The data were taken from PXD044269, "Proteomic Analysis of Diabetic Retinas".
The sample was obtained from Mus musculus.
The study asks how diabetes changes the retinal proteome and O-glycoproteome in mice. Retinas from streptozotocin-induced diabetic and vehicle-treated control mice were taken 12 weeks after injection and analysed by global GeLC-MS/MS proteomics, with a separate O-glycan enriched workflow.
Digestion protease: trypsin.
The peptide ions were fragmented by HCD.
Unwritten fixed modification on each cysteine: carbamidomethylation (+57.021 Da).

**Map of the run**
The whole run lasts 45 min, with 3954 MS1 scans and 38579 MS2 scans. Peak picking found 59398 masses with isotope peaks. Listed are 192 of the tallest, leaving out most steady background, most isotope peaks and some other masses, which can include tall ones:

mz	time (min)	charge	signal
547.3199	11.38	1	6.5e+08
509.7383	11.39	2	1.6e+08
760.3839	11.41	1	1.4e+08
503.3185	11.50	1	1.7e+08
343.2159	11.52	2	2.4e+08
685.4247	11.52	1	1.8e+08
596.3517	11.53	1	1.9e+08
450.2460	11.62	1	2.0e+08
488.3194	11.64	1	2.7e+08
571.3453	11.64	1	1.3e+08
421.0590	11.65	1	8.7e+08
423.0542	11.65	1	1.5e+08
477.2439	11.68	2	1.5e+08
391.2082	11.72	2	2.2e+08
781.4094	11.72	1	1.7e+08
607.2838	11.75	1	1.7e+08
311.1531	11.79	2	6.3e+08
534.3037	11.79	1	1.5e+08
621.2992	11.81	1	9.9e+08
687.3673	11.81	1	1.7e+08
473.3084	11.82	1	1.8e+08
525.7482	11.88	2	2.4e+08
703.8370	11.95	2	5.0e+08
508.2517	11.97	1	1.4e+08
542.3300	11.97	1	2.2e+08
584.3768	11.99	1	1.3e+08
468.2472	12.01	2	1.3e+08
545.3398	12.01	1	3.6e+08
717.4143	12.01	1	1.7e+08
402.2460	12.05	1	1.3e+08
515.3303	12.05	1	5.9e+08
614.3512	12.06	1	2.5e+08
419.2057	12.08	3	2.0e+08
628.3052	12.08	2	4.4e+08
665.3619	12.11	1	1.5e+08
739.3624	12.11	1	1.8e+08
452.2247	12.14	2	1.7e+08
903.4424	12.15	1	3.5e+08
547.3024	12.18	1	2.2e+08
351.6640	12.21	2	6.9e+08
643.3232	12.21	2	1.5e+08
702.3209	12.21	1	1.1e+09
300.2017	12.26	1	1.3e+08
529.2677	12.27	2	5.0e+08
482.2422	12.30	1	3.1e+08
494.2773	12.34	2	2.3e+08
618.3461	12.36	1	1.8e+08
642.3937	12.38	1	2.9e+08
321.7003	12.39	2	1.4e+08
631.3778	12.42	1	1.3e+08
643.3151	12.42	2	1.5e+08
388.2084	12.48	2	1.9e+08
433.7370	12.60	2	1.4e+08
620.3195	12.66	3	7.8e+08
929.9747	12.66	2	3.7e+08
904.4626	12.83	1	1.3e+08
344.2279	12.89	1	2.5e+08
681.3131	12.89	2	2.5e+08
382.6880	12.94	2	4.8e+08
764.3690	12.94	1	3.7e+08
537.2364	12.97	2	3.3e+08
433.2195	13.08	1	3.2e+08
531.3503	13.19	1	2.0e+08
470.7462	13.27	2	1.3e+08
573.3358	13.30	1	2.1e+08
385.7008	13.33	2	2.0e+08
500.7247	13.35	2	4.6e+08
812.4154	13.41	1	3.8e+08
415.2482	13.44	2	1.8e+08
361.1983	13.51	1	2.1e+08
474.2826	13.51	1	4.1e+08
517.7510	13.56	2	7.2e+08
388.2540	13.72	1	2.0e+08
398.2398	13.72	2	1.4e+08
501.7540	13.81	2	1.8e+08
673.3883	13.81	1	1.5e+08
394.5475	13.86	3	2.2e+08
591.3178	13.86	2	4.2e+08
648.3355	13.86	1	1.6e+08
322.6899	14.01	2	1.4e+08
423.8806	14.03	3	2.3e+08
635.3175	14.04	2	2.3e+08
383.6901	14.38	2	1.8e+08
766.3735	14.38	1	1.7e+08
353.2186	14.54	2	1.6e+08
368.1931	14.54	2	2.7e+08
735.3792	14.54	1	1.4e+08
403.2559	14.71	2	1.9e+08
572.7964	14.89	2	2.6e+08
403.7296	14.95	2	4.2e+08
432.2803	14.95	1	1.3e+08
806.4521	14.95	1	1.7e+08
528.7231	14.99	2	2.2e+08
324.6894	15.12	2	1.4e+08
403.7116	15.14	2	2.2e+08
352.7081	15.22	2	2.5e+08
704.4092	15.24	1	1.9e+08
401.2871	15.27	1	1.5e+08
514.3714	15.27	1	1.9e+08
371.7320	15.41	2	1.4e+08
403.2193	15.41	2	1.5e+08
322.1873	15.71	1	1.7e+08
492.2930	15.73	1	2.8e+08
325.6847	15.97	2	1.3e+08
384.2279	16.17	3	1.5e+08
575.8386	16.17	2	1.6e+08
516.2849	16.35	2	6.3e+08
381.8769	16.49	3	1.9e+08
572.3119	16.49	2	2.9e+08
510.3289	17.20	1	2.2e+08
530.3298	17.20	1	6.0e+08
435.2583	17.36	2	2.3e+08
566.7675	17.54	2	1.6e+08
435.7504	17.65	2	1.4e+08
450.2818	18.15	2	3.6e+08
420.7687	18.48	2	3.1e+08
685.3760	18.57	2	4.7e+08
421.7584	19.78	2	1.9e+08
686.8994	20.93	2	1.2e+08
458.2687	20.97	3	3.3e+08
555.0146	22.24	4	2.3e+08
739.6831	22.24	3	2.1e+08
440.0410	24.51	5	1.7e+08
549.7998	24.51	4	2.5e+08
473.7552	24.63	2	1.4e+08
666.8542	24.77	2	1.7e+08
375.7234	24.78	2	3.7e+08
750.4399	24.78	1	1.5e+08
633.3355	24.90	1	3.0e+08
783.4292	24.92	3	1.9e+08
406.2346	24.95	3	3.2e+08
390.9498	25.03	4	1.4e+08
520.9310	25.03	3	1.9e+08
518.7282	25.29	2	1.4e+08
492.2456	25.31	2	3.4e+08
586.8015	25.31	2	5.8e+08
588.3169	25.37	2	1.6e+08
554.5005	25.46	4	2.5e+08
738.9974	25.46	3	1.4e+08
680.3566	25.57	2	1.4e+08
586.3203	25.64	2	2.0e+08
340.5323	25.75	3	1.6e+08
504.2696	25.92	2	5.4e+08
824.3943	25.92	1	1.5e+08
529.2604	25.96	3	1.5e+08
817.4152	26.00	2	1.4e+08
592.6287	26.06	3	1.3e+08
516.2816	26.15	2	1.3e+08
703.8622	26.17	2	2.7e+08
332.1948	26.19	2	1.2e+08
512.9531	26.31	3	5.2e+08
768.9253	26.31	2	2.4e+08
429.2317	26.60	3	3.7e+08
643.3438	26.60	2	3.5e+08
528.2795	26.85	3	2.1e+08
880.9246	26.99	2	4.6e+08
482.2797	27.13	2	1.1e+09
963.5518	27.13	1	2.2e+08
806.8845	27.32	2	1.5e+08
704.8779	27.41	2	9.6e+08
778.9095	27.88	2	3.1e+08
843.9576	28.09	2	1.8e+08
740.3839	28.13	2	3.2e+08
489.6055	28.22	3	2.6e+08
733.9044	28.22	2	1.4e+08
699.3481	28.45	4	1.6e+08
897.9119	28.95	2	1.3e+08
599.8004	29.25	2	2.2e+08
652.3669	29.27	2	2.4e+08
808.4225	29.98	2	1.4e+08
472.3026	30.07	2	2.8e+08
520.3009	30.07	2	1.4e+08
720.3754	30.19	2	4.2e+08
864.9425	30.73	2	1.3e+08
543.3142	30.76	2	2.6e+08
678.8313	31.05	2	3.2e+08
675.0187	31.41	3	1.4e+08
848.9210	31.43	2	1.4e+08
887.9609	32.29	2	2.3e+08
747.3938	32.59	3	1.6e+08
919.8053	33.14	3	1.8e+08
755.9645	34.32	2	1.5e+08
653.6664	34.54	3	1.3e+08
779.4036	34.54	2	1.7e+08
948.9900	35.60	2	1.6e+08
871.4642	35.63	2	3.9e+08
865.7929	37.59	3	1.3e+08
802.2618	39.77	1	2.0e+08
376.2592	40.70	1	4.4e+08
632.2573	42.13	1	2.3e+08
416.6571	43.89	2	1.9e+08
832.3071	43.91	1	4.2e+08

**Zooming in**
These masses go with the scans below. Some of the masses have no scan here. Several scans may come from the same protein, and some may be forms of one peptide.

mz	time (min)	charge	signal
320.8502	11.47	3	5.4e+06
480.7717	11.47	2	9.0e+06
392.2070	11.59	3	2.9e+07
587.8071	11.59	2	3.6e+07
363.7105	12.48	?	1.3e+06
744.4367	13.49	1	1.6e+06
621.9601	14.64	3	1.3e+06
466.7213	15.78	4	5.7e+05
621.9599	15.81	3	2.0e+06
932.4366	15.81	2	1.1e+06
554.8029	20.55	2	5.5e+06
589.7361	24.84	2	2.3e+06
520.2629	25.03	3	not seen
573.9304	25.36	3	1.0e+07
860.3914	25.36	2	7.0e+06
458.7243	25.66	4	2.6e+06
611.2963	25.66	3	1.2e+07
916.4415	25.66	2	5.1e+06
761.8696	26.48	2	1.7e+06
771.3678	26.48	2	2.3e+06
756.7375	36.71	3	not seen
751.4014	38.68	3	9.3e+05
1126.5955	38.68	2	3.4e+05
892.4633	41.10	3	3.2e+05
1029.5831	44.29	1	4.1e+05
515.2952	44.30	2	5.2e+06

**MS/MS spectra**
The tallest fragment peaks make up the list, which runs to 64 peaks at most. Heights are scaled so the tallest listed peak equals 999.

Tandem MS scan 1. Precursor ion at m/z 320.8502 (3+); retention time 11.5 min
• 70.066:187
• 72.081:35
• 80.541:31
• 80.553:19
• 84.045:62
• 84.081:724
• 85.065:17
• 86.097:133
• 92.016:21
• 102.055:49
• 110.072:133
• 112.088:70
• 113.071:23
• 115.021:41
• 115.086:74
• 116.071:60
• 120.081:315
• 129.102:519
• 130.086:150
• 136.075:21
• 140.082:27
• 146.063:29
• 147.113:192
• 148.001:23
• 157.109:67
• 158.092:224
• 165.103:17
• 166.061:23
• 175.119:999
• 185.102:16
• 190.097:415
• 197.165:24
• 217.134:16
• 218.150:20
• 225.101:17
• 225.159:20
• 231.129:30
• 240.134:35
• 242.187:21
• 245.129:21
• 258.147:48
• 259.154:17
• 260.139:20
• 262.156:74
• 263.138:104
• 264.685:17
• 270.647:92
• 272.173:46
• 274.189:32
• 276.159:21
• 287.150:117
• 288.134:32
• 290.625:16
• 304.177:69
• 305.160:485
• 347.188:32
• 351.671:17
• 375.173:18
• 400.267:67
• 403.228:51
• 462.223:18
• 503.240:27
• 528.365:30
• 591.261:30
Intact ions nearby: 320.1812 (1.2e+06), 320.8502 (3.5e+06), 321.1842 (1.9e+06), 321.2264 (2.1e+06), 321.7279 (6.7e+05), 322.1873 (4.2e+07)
Interpreted peaks: 84.045 immonium E-H2O, 84.081 immonium K-NH3, 86.097 immonium L/I, 102.055 immonium E, 129.102 y1-H2O, 130.086 y1-NH3, 147.113 y1, 225.159 b2-NH3, 242.187 b2, 258.147 y2-H2O, 276.159 y2, 347.188 y3, 351.671 y6-NH3 2+, 462.223 y4, 591.261 y5
Match: KLKEDAEK
Confidence in the match: 90%
Source protein: Guanine nucleotide-binding protein G(t) subunit alpha-1 (Gnat1, P20612)

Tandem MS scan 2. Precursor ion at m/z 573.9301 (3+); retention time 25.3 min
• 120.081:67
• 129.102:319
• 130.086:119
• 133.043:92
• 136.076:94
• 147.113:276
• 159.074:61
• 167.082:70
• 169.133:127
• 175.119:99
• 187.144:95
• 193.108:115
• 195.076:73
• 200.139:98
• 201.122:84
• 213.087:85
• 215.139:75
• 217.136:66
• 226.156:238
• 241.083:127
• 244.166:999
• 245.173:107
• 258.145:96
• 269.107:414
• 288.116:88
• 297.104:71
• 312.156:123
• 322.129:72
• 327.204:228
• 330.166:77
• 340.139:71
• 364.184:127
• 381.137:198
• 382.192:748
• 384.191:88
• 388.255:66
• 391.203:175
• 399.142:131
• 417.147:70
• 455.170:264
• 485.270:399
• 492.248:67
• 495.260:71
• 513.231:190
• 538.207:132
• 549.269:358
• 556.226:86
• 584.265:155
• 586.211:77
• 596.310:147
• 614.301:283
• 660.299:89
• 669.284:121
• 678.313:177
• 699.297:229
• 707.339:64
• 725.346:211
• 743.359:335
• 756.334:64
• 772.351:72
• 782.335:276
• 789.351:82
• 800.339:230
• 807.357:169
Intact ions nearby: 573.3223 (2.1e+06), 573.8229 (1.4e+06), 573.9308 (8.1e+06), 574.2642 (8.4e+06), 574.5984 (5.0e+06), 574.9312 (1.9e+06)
Interpreted peaks: 129.102 y1-H2O, 130.086 y1-NH3, 147.113 y1, 187.144 internal TI-CO, 215.139 internal TI, 217.136 a2, 226.156 y2-H2O, 244.166 y2, 269.107 internal MH, 288.116 internal ADT, 312.156 internal DTI-H2O, 327.204 y3-CH4SO, 330.166 internal DTI, 364.184 b3-H2O, 382.192 b3, 391.203 y3, 455.170 internal HMAD, 485.270 y5-CH4SO, 492.248 y4, 513.231 b4, 549.269 y5, 584.265 b5, 660.299 y6-H2O, 678.313 y6, 699.297 b6, 743.359 y7-CH4SO, 772.351 a7, 782.335 b7-H2O, 789.351 y7-H2O, 800.339 b7, 807.357 y7
Match: LMHMADTIEEGTM(ox)PK
Confidence in the match: 99%
Source protein: Guanine nucleotide-binding protein G(t) subunit alpha-1 (Gnat1, P20612)

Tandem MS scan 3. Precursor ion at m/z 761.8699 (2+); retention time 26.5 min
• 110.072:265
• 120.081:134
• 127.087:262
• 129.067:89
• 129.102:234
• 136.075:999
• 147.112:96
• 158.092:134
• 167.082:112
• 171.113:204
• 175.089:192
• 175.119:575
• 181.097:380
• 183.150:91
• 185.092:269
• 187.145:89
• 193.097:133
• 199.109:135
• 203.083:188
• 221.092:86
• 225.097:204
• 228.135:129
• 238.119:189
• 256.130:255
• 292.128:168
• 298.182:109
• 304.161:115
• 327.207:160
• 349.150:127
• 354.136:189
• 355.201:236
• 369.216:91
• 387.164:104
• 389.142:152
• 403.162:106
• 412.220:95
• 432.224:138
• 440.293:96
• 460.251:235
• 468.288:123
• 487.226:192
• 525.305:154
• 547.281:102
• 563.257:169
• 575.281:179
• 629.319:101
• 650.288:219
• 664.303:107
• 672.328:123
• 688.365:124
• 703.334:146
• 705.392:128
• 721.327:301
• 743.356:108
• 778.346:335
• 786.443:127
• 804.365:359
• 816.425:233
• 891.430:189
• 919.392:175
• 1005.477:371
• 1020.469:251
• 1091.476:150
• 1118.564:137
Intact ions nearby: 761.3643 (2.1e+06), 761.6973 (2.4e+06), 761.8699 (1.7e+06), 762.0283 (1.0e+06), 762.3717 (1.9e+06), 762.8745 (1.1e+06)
Interpreted peaks: 136.075 immonium Y, 158.092 y1-NH3, 175.089 a2, 175.119 y1, 203.083 b2, 349.150 internal QYG, 387.164 b4-H2O, 487.226 y5, 650.288 y6, 778.346 y7, 891.430 y8, 1005.477 y9, 1118.564 y10
Match: AMTTLNIQYGD(-h2o)SAR
Confidence in the match: 70%
Lower-ranked matches: AMTTLNIQYGDS(-h2o)AR - 15%
Source protein: Guanine nucleotide-binding protein G(t) subunit alpha-1 (Gnat1, P20612)

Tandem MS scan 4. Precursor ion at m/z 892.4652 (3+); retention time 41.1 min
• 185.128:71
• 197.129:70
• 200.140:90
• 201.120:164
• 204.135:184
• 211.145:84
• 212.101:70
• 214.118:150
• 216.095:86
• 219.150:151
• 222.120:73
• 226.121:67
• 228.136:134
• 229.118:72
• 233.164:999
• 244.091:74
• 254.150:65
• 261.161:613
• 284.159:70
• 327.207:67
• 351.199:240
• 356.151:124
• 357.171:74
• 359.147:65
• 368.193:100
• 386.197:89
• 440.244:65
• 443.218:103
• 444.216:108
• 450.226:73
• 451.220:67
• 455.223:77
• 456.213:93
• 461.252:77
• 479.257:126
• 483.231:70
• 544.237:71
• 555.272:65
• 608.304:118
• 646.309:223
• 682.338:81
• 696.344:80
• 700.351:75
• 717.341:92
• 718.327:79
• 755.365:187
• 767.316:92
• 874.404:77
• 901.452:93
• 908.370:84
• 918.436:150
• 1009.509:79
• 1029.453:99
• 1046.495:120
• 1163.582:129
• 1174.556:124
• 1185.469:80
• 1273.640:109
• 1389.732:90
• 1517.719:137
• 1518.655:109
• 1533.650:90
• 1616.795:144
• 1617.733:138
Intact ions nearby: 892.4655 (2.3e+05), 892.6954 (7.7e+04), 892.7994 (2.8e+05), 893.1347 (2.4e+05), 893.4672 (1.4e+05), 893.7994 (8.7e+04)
Interpreted peaks: 204.135 y2, 214.118 internal VGG, 228.136 internal GGL, 229.118 internal VE, 233.164 a2, 261.161 b2, 351.199 y3, 461.252 y4-H2O, 479.257 y4, 608.304 y5, 755.365 y6, 918.436 y7, 1029.453 y8-NH3, 1046.495 y8, 1273.640 y10, 1517.719 y12, 1616.795 y13
Match: IFVGGLSANTVVEDVKQYFEQFGK
Confidence in the match: 90%
Source protein: RNA-binding protein Musashi homolog 2 (Msi2, Q920Q6)

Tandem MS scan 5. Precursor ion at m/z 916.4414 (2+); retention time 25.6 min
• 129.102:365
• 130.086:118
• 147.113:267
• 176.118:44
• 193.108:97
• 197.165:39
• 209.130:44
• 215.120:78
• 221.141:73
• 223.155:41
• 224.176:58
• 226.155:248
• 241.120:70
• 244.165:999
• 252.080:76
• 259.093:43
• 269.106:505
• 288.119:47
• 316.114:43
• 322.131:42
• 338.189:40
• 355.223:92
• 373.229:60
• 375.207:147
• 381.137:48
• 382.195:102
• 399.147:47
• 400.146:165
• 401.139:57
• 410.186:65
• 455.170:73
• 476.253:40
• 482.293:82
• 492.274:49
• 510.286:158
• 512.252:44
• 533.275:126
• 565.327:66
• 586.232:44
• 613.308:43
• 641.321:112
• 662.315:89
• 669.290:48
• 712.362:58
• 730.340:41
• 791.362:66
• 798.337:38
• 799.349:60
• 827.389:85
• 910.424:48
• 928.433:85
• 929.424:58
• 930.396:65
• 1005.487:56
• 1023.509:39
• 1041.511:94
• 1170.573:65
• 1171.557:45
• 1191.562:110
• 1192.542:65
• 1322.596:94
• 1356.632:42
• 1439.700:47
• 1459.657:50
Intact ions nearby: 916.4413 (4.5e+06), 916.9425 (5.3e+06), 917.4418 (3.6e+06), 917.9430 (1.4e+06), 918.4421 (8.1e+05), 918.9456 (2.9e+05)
Interpreted peaks: 129.102 y1-H2O, 130.086 y1-NH3, 147.113 y1, 224.176 b2-H2O, 226.155 y2-H2O, 244.165 y2, 259.093 internal EE, 269.106 internal MH, 288.119 internal ADT, 316.114 internal EEG, 355.223 b3-H2O, 373.229 b3, 375.207 y3, 400.146 internal MHM, 455.170 internal HMAD, 476.253 y4, 482.293 a4, 492.274 b4-H2O, 510.286 b4, 512.252 b9-H2O 2+, 533.275 y5, 641.321 b5, 662.315 y6, 712.362 b6, 730.340 y13 2+, 791.362 y7, 827.389 b7, 910.424 b8-H2O, 928.433 b8, 1005.487 y9, 1023.509 b9-H2O, 1041.511 b9, 1170.573 b10, 1191.562 y11, 1322.596 y12, 1356.632 b12, 1459.657 y13
Match: KLMHMADTIEEGTMPK
Confidence in the match: 99%
Source protein: Guanine nucleotide-binding protein G(t) subunit alpha-1 (Gnat1, P20612)

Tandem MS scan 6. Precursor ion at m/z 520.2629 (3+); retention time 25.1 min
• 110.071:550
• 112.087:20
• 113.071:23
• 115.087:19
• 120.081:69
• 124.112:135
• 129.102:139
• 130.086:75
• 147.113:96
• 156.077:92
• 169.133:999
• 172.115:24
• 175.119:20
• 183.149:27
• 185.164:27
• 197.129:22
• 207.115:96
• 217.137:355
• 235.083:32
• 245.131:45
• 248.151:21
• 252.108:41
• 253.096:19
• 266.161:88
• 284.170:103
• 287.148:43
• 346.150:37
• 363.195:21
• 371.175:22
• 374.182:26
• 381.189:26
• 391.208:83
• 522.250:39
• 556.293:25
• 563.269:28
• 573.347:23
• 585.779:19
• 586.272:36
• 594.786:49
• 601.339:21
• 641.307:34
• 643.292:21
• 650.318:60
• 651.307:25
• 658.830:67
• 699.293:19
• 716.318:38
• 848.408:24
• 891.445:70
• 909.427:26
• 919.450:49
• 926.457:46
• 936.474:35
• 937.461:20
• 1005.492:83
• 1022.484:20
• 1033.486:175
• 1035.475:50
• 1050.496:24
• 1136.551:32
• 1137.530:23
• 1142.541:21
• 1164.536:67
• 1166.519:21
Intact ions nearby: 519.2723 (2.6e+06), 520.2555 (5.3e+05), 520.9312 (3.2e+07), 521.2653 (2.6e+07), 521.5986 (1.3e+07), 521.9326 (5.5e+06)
Interpreted peaks: no assignments
Match: no reliable match

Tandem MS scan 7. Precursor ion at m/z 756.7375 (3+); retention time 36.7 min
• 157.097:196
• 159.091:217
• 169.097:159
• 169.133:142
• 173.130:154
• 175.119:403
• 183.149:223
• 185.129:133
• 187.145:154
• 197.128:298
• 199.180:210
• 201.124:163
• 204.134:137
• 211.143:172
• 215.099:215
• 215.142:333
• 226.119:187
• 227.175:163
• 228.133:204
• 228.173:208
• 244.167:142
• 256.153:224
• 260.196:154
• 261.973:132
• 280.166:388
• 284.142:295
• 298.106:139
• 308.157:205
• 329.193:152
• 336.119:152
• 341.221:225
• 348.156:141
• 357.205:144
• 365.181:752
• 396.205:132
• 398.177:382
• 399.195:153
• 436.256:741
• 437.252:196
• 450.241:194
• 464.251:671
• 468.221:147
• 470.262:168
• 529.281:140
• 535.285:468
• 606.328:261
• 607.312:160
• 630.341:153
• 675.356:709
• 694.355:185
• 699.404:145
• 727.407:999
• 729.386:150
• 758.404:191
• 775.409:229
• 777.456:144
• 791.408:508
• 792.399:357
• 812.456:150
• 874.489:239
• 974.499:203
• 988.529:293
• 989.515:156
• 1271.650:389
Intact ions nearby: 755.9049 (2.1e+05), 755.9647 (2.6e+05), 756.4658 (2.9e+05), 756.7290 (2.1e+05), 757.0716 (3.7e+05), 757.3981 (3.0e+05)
Interpreted peaks: 159.091 immonium W, 175.119 y1, 228.133 internal GVA, 280.166 a3, 308.157 b3, 348.156 b4-NH3, 365.181 b4, 396.205 y7 2+, 436.256 a5, 464.251 b5, 535.285 b6, 606.328 b7, 607.312 y5, 694.355 y6, 727.407 y7-CH4SO, 775.409 y13 2+, 791.408 y7, 1271.650 y11-CH4SO
Match: (pyro)-QPVGVAAIITPWNFPSAM(ox)ITR
Confidence in the match: 90%
Source protein: Succinate-semialdehyde dehydrogenase, mitochondrial (Aldh5a1, Q8BWF0)

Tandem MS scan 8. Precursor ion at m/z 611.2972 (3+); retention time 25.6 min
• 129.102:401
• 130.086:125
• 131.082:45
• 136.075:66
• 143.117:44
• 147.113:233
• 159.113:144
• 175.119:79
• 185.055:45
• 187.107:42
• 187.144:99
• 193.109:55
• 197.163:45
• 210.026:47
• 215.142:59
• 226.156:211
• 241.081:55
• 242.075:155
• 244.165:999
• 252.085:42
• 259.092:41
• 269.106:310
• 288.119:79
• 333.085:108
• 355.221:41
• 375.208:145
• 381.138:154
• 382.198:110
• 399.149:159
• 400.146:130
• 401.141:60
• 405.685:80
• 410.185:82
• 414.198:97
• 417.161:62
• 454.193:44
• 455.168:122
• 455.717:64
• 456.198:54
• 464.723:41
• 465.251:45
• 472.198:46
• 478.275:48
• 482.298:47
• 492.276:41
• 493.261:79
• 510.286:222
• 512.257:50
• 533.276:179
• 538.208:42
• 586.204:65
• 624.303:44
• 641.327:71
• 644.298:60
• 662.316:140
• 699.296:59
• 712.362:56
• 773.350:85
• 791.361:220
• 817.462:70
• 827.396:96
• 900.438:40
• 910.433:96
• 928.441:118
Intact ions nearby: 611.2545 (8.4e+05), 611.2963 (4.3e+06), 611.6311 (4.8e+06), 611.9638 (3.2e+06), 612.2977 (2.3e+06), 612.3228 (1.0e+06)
The same neutral mass as scan 5, at another charge and at about the same time. The peaks in common include that scan's b7, b8, y1, y2, y3, y5, y6 and y7.
Interpreted peaks: 129.102 y1-H2O, 130.086 y1-NH3, 147.113 y1, 226.156 y2-H2O, 241.081 internal EE-H2O, 244.165 y2, 259.092 internal EE, 269.106 internal MH, 288.119 internal ADT, 375.208 y3, 400.146 internal MHM, 405.685 b7-NH3 2+, 414.198 b7 2+, 417.161 internal EEGT, 455.168 internal HMAD, 455.717 b8-H2O 2+, 464.723 b8 2+, 492.276 b4-H2O, 493.261 b4-NH3, 510.286 b4, 512.257 b9-H2O 2+, 533.276 y5, 624.303 b5-NH3, 641.327 b5, 662.316 y6, 712.362 b6, 773.350 y7-H2O, 791.361 y7, 827.396 b7, 900.438 a8, 910.433 b8-H2O, 928.441 b8
Match: KLMHMADTIEEGTMPK
Confidence in the match: 99%
Source protein: Guanine nucleotide-binding protein G(t) subunit alpha-1 (Gnat1, P20612)

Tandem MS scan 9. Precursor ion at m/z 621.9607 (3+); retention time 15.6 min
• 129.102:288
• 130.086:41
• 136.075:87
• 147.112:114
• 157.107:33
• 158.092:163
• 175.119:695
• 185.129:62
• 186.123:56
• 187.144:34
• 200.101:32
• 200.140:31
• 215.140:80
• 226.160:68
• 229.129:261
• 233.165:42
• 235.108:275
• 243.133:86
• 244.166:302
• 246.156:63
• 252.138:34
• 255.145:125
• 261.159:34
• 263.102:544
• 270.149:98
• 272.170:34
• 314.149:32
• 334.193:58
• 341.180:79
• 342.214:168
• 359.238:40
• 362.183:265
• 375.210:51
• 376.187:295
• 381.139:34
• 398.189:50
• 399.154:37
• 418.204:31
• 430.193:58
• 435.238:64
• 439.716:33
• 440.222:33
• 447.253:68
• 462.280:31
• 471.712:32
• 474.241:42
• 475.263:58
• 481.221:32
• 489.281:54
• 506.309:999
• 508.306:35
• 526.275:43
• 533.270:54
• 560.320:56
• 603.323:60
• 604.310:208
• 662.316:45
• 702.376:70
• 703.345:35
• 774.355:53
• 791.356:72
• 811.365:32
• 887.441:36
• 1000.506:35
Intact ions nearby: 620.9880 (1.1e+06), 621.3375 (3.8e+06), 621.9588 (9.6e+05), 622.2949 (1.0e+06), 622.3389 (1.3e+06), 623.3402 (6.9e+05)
Compared with scan 8, this peptide measures about 31.99 Da heavier. Recurring here: that scan's y1, y2, y3, y5, y6 and y7. Shifted by that mass, divided by the ion's charge: that scan's b7 2+ to 430.193.
Interpreted peaks: 129.102 y1-H2O, 130.086 y1-NH3, 147.112 y1, 244.166 y2, 375.210 y3, 430.193 b7 2+, 462.280 b4-CH4SO, 471.712 b8-H2O 2+, 526.275 b4, 533.270 y5, 662.316 y6, 791.356 y7
Match: KLM(ox)HM(ox)ADTIEEGTMPK
Confidence in the match: 90%
Source protein: Guanine nucleotide-binding protein G(t) subunit alpha-1 (Gnat1, P20612)

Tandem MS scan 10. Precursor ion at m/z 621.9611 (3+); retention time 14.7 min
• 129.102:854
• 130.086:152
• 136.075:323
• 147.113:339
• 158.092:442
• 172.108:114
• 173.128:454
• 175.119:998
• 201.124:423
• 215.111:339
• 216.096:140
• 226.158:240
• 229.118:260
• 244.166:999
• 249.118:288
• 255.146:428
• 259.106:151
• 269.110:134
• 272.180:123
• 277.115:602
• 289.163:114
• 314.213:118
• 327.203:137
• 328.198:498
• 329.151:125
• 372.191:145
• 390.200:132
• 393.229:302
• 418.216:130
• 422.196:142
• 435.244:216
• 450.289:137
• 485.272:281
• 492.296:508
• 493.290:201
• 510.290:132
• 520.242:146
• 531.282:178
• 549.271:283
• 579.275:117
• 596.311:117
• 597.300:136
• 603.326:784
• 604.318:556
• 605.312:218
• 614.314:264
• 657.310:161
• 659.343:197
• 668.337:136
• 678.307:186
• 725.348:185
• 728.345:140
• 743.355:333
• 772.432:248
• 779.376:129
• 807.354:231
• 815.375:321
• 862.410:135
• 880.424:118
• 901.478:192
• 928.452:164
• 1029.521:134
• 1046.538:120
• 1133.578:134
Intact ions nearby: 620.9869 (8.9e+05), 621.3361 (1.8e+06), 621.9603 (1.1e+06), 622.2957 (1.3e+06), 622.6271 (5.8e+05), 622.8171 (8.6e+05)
Compared with scan 8, the neutral mass is about 31.99 Da heavier. The peaks in common include that scan's b4, y1 and y2.
Interpreted peaks: 129.102 y1-H2O, 130.086 y1-NH3, 147.113 y1, 244.166 y2, 327.203 y3-CH4SO, 422.196 b7 2+, 485.272 y5-CH4SO, 510.290 b4, 549.271 y5, 614.314 y6-CH4SO, 657.310 b5, 678.307 y6, 728.345 b6, 743.355 y7-CH4SO, 807.354 y7
Match: KLMHM(ox)ADTIEEGTM(ox)PK
Confidence in the match: 70%
Lower-ranked matches: KLM(ox)HMADTIEEGTM(ox)PK - 25%
Source protein: Guanine nucleotide-binding protein G(t) subunit alpha-1 (Gnat1, P20612)

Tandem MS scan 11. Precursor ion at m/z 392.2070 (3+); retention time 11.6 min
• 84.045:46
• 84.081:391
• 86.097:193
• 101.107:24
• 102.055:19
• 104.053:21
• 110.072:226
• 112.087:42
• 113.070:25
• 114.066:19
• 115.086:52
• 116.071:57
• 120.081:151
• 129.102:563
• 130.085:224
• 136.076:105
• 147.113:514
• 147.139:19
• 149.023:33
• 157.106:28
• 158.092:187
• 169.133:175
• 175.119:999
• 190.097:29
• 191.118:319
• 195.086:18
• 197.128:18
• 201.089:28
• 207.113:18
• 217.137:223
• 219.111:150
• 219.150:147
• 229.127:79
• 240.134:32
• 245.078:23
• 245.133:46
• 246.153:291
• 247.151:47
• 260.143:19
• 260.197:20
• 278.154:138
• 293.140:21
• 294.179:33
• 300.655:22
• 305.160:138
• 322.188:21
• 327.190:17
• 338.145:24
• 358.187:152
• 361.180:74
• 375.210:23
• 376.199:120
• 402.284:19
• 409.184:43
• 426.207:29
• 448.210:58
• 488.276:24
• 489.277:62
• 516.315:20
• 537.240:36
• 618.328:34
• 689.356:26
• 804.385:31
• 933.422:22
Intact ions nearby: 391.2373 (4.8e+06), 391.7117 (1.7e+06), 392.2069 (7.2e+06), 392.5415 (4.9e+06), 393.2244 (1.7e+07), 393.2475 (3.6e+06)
Interpreted peaks: 84.045 immonium E-H2O, 84.081 immonium K-NH3, 86.097 immonium L/I, 101.107 immonium K, 102.055 immonium E, 112.087 immonium R-NH3, 157.106 y1-H2O, 158.092 y1-NH3, 175.119 y1, 229.127 y2-NH3, 246.153 y2, 300.655 y5-H2O 2+, 361.180 y3, 489.277 y4, 618.328 y5, 689.356 y6, 804.385 y7, 933.422 y8
Match: LKEDAEKDAR
Confidence in the match: 98%
Source protein: Guanine nucleotide-binding protein G(t) subunit alpha-1 (Gnat1, P20612)

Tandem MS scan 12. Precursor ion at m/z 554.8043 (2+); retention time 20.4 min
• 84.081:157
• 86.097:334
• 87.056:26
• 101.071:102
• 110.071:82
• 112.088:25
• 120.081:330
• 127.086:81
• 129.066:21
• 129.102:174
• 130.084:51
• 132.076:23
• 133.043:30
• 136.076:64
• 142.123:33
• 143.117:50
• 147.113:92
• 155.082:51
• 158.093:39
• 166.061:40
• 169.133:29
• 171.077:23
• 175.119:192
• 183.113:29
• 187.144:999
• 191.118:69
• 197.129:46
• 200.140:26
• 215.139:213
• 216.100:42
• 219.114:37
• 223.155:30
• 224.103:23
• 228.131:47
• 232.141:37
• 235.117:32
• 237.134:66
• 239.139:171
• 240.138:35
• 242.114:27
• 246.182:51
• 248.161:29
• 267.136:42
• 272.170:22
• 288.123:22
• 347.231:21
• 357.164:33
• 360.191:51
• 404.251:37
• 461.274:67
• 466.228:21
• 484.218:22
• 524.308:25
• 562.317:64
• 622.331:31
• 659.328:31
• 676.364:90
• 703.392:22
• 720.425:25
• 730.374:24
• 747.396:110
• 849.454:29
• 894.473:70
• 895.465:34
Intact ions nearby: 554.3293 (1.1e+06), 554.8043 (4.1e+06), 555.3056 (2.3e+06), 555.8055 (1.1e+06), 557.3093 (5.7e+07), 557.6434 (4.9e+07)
Interpreted peaks: 84.081 immonium K-NH3, 86.097 immonium L/I, 87.056 immonium N, 120.081 immonium F, 129.102 y1-H2O, 130.084 y1-NH3, 147.113 y1, 187.144 a2, 191.118 internal FA-CO, 197.129 b2-H2O, 215.139 b2, 216.100 internal NT, 219.114 internal FA, 246.182 y2, 347.231 y3, 404.251 y4, 461.274 y5, 562.317 y6, 659.328 y7-NH3, 676.364 y7, 730.374 y8-NH3, 747.396 y8, 894.473 y9
Match: TLFANTGGTVK
Confidence in the match: 99%
Source protein: Polypyrimidine tract-binding protein 2 (Ptbp2, Q91Z31)

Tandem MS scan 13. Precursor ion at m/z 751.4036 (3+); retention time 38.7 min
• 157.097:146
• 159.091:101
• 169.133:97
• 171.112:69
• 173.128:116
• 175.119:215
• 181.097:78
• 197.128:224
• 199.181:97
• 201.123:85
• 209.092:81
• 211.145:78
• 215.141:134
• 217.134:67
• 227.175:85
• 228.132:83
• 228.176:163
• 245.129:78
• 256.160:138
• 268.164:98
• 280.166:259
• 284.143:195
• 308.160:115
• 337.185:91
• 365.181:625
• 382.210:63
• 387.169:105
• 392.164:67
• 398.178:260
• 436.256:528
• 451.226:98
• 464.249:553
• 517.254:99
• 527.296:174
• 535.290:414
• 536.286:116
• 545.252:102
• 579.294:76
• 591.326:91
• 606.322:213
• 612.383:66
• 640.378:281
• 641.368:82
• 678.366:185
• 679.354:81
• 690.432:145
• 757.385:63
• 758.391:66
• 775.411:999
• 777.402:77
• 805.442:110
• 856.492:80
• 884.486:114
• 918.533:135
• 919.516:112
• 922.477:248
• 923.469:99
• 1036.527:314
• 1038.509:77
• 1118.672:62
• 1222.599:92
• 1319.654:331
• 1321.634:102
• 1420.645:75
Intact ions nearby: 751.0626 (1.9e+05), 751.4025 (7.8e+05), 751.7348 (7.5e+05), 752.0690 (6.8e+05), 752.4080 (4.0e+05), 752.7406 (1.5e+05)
Relative to scan 7, this peptide measures about 16.00 Da lighter. Shared peaks include that scan's b3, b4, b5, b6, b7 and y1. Shifted by that mass: scan 7's y6 to 678.366, y7 to 775.411.
Interpreted peaks: 157.097 internal VG, 159.091 immonium W, 169.133 internal PV-CO, 171.112 internal VA, 175.119 y1, 181.097 a2, 197.128 internal PV, 199.181 internal II-CO, 209.092 b2, 215.141 internal IT, 217.134 internal FP-CO, 227.175 internal II, 228.132 internal GVA, 245.129 internal FP, 280.166 a3, 308.160 b3, 337.185 a4, 365.181 b4, 387.169 internal PSAM, 436.256 a5, 464.249 b5, 535.290 b6, 545.252 internal PWNF, 591.326 y5, 606.322 b7, 678.366 y6, 758.391 y7-NH3, 775.411 y7, 922.477 y8, 1036.527 y9, 1222.599 y10, 1319.654 y11
Match: (pyro)-QPVGVAAIITPWNFPSAMITR
Confidence in the match: 99%
Source protein: Succinate-semialdehyde dehydrogenase, mitochondrial (Aldh5a1, Q8BWF0)

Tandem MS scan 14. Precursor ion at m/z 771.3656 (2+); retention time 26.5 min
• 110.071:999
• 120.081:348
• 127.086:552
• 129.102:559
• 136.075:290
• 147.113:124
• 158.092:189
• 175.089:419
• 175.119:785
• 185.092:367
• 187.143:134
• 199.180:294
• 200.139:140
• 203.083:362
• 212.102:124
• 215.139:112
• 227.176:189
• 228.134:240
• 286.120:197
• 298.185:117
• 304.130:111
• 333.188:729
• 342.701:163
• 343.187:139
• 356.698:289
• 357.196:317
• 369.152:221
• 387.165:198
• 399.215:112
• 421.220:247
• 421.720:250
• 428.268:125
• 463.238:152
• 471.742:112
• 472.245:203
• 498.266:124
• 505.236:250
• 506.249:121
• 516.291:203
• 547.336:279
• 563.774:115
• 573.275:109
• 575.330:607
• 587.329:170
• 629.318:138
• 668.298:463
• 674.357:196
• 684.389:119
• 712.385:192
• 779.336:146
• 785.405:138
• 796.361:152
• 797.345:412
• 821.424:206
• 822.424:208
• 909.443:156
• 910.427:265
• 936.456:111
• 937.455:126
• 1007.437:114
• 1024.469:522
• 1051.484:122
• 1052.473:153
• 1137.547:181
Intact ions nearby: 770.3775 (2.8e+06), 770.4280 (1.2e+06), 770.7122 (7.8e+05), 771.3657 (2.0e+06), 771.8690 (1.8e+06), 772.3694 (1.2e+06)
Interpreted peaks: 136.075 immonium Y, 158.092 y1-NH3, 175.089 a2, 175.119 y1, 203.083 b2, 286.120 b3-H2O, 304.130 b3, 333.188 y3, 387.165 b4-H2O, 505.236 y5, 668.298 y6, 779.336 y7-H2O, 797.345 y7, 910.427 y8, 1007.437 y9-NH3, 1024.469 y9, 1137.547 y10
Match: AMTTLNIQ(deam)YGDSAR
Confidence in the match: 80%
Lower-ranked matches: AMTTLN(deam)IQYGDSAR - 20%
Source protein: Guanine nucleotide-binding protein G(t) subunit alpha-1 (Gnat1, P20612)

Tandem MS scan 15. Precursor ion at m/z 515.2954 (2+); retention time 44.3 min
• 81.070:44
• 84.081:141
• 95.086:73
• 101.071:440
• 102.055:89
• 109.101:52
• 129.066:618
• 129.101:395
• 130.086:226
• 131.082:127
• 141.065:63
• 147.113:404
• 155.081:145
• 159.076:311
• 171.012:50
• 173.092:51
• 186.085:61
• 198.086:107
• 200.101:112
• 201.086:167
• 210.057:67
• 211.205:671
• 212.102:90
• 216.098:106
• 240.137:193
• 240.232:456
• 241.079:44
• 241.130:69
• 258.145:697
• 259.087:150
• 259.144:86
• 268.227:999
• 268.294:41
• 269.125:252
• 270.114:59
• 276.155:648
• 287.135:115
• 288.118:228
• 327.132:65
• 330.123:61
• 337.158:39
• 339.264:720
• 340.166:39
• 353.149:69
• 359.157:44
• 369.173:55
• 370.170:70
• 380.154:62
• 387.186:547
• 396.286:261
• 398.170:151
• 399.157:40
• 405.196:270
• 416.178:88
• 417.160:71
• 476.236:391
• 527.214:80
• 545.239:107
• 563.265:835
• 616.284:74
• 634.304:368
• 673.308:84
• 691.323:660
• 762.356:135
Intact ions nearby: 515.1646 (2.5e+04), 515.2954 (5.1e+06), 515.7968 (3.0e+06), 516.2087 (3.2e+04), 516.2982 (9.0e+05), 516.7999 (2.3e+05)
Interpreted peaks: 84.081 immonium K-NH3, 101.071 internal AG-CO, 102.055 immonium E, 129.066 internal AG, 129.101 y1-H2O, 130.086 y1-NH3, 131.082 internal AS-CO, 141.065 internal AS-H2O, 147.113 y1, 159.076 internal AS, 173.092 internal AE-CO, 198.086 internal GAS-H2O, 200.101 internal AGA, 201.086 internal AE, 216.098 internal GAS, 240.232 a1, 258.145 y2-H2O, 268.227 b1, 276.155 y2, 287.135 internal AGAS, 288.118 internal SAE, 337.158 y7-H2O 2+, 339.264 b2, 359.157 internal ASAE, 387.186 y3-H2O, 396.286 b3, 405.196 y3, 417.160 internal SAEE, 476.236 y4, 563.265 y5, 634.304 y6, 673.308 y7-H2O, 691.323 y7, 762.356 y8
Match: (myr)-GAGASAEEK
Confidence in the match: 90%
Source protein: Guanine nucleotide-binding protein G(t) subunit alpha-1 (Gnat1, P20612)

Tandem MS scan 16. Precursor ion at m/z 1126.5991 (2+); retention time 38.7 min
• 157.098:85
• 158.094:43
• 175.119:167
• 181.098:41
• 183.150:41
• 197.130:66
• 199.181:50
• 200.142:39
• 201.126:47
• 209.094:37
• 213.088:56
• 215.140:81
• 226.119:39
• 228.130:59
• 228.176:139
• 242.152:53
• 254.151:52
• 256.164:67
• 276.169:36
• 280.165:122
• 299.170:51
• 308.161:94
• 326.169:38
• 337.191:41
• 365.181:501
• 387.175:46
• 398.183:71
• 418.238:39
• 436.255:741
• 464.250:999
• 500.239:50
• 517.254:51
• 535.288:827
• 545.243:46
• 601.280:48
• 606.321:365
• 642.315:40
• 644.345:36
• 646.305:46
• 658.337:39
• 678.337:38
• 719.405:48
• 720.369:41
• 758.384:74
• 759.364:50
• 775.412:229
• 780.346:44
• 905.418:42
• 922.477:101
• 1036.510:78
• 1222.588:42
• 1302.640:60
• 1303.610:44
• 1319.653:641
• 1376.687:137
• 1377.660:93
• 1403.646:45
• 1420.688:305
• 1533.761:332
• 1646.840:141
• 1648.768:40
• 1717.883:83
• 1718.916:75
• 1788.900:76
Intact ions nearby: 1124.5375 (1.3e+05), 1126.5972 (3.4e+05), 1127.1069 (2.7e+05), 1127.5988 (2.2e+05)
The same neutral mass as scan 13, at another charge and at about the same time. Shared peaks include that scan's b6, b7, y1, y7, y8, y9, y10 and y11.
Interpreted peaks: 157.098 internal VG, 158.094 y1-NH3, 175.119 y1, 181.098 a2, 197.130 internal PV, 209.094 b2, 215.140 internal IT, 254.151 internal PVG, 256.164 internal VGV, 276.169 y2, 280.165 a3, 299.170 internal GVAA, 308.161 b3, 365.181 b4, 398.183 internal PWN, 436.255 a5, 464.250 b5, 535.288 b6, 606.321 b7, 719.405 b8, 758.384 y7-NH3, 775.412 y7, 922.477 y8, 1036.510 y9, 1222.588 y10, 1302.640 y11-NH3, 1319.653 y11, 1420.688 y12, 1533.761 y13, 1646.840 y14, 1717.883 y15
Match: (pyro)-QPVGVAAIITPWNFPSAMITR
Confidence in the match: 99%
Source protein: Succinate-semialdehyde dehydrogenase, mitochondrial (Aldh5a1, Q8BWF0)

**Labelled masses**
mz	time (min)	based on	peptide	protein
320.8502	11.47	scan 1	KLKEDAEK	Gnat1
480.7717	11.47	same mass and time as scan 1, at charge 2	KLKEDAEK	Gnat1
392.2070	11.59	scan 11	LKEDAEKDAR	Gnat1
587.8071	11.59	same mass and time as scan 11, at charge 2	LKEDAEKDAR	Gnat1
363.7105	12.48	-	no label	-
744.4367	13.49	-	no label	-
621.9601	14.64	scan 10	KLMHM(ox)ADTIEEGTM(ox)PK (site uncertain)	Gnat1
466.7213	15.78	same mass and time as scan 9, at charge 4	KLM(ox)HM(ox)ADTIEEGTMPK	Gnat1
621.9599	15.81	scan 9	KLM(ox)HM(ox)ADTIEEGTMPK	Gnat1
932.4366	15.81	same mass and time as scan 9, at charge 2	KLM(ox)HM(ox)ADTIEEGTMPK	Gnat1
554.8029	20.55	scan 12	TLFANTGGTVK	Ptbp2
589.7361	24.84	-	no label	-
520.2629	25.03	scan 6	no label	-
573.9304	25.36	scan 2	LMHMADTIEEGTM(ox)PK	Gnat1
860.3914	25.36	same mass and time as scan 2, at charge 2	LMHMADTIEEGTM(ox)PK	Gnat1
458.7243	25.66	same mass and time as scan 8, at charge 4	KLMHMADTIEEGTMPK	Gnat1
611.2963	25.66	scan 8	KLMHMADTIEEGTMPK	Gnat1
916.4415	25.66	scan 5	KLMHMADTIEEGTMPK	Gnat1
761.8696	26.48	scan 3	AMTTLNIQYGD(-h2o)SAR (site uncertain)	Gnat1
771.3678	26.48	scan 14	AMTTLNIQ(deam)YGDSAR (site uncertain)	Gnat1
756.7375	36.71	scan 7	(pyro)-QPVGVAAIITPWNFPSAM(ox)ITR	Aldh5a1
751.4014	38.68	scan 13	(pyro)-QPVGVAAIITPWNFPSAMITR	Aldh5a1
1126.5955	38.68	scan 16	(pyro)-QPVGVAAIITPWNFPSAMITR	Aldh5a1
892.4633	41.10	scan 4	IFVGGLSANTVVEDVKQYFEQFGK	Msi2
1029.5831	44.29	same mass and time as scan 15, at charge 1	(myr)-GAGASAEEK	Gnat1
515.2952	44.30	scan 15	(myr)-GAGASAEEK	Gnat1

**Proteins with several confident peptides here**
- Scans 1, 2, 3, 5, 8, 9, 10, 11, 14 and 15: 6 peptides of Guanine nucleotide-binding protein G(t) subunit alpha-1 (Gnat1, P20612). These scans cover residues 2-10, 18-28, 83-96 and 102-117 of its 350 residues.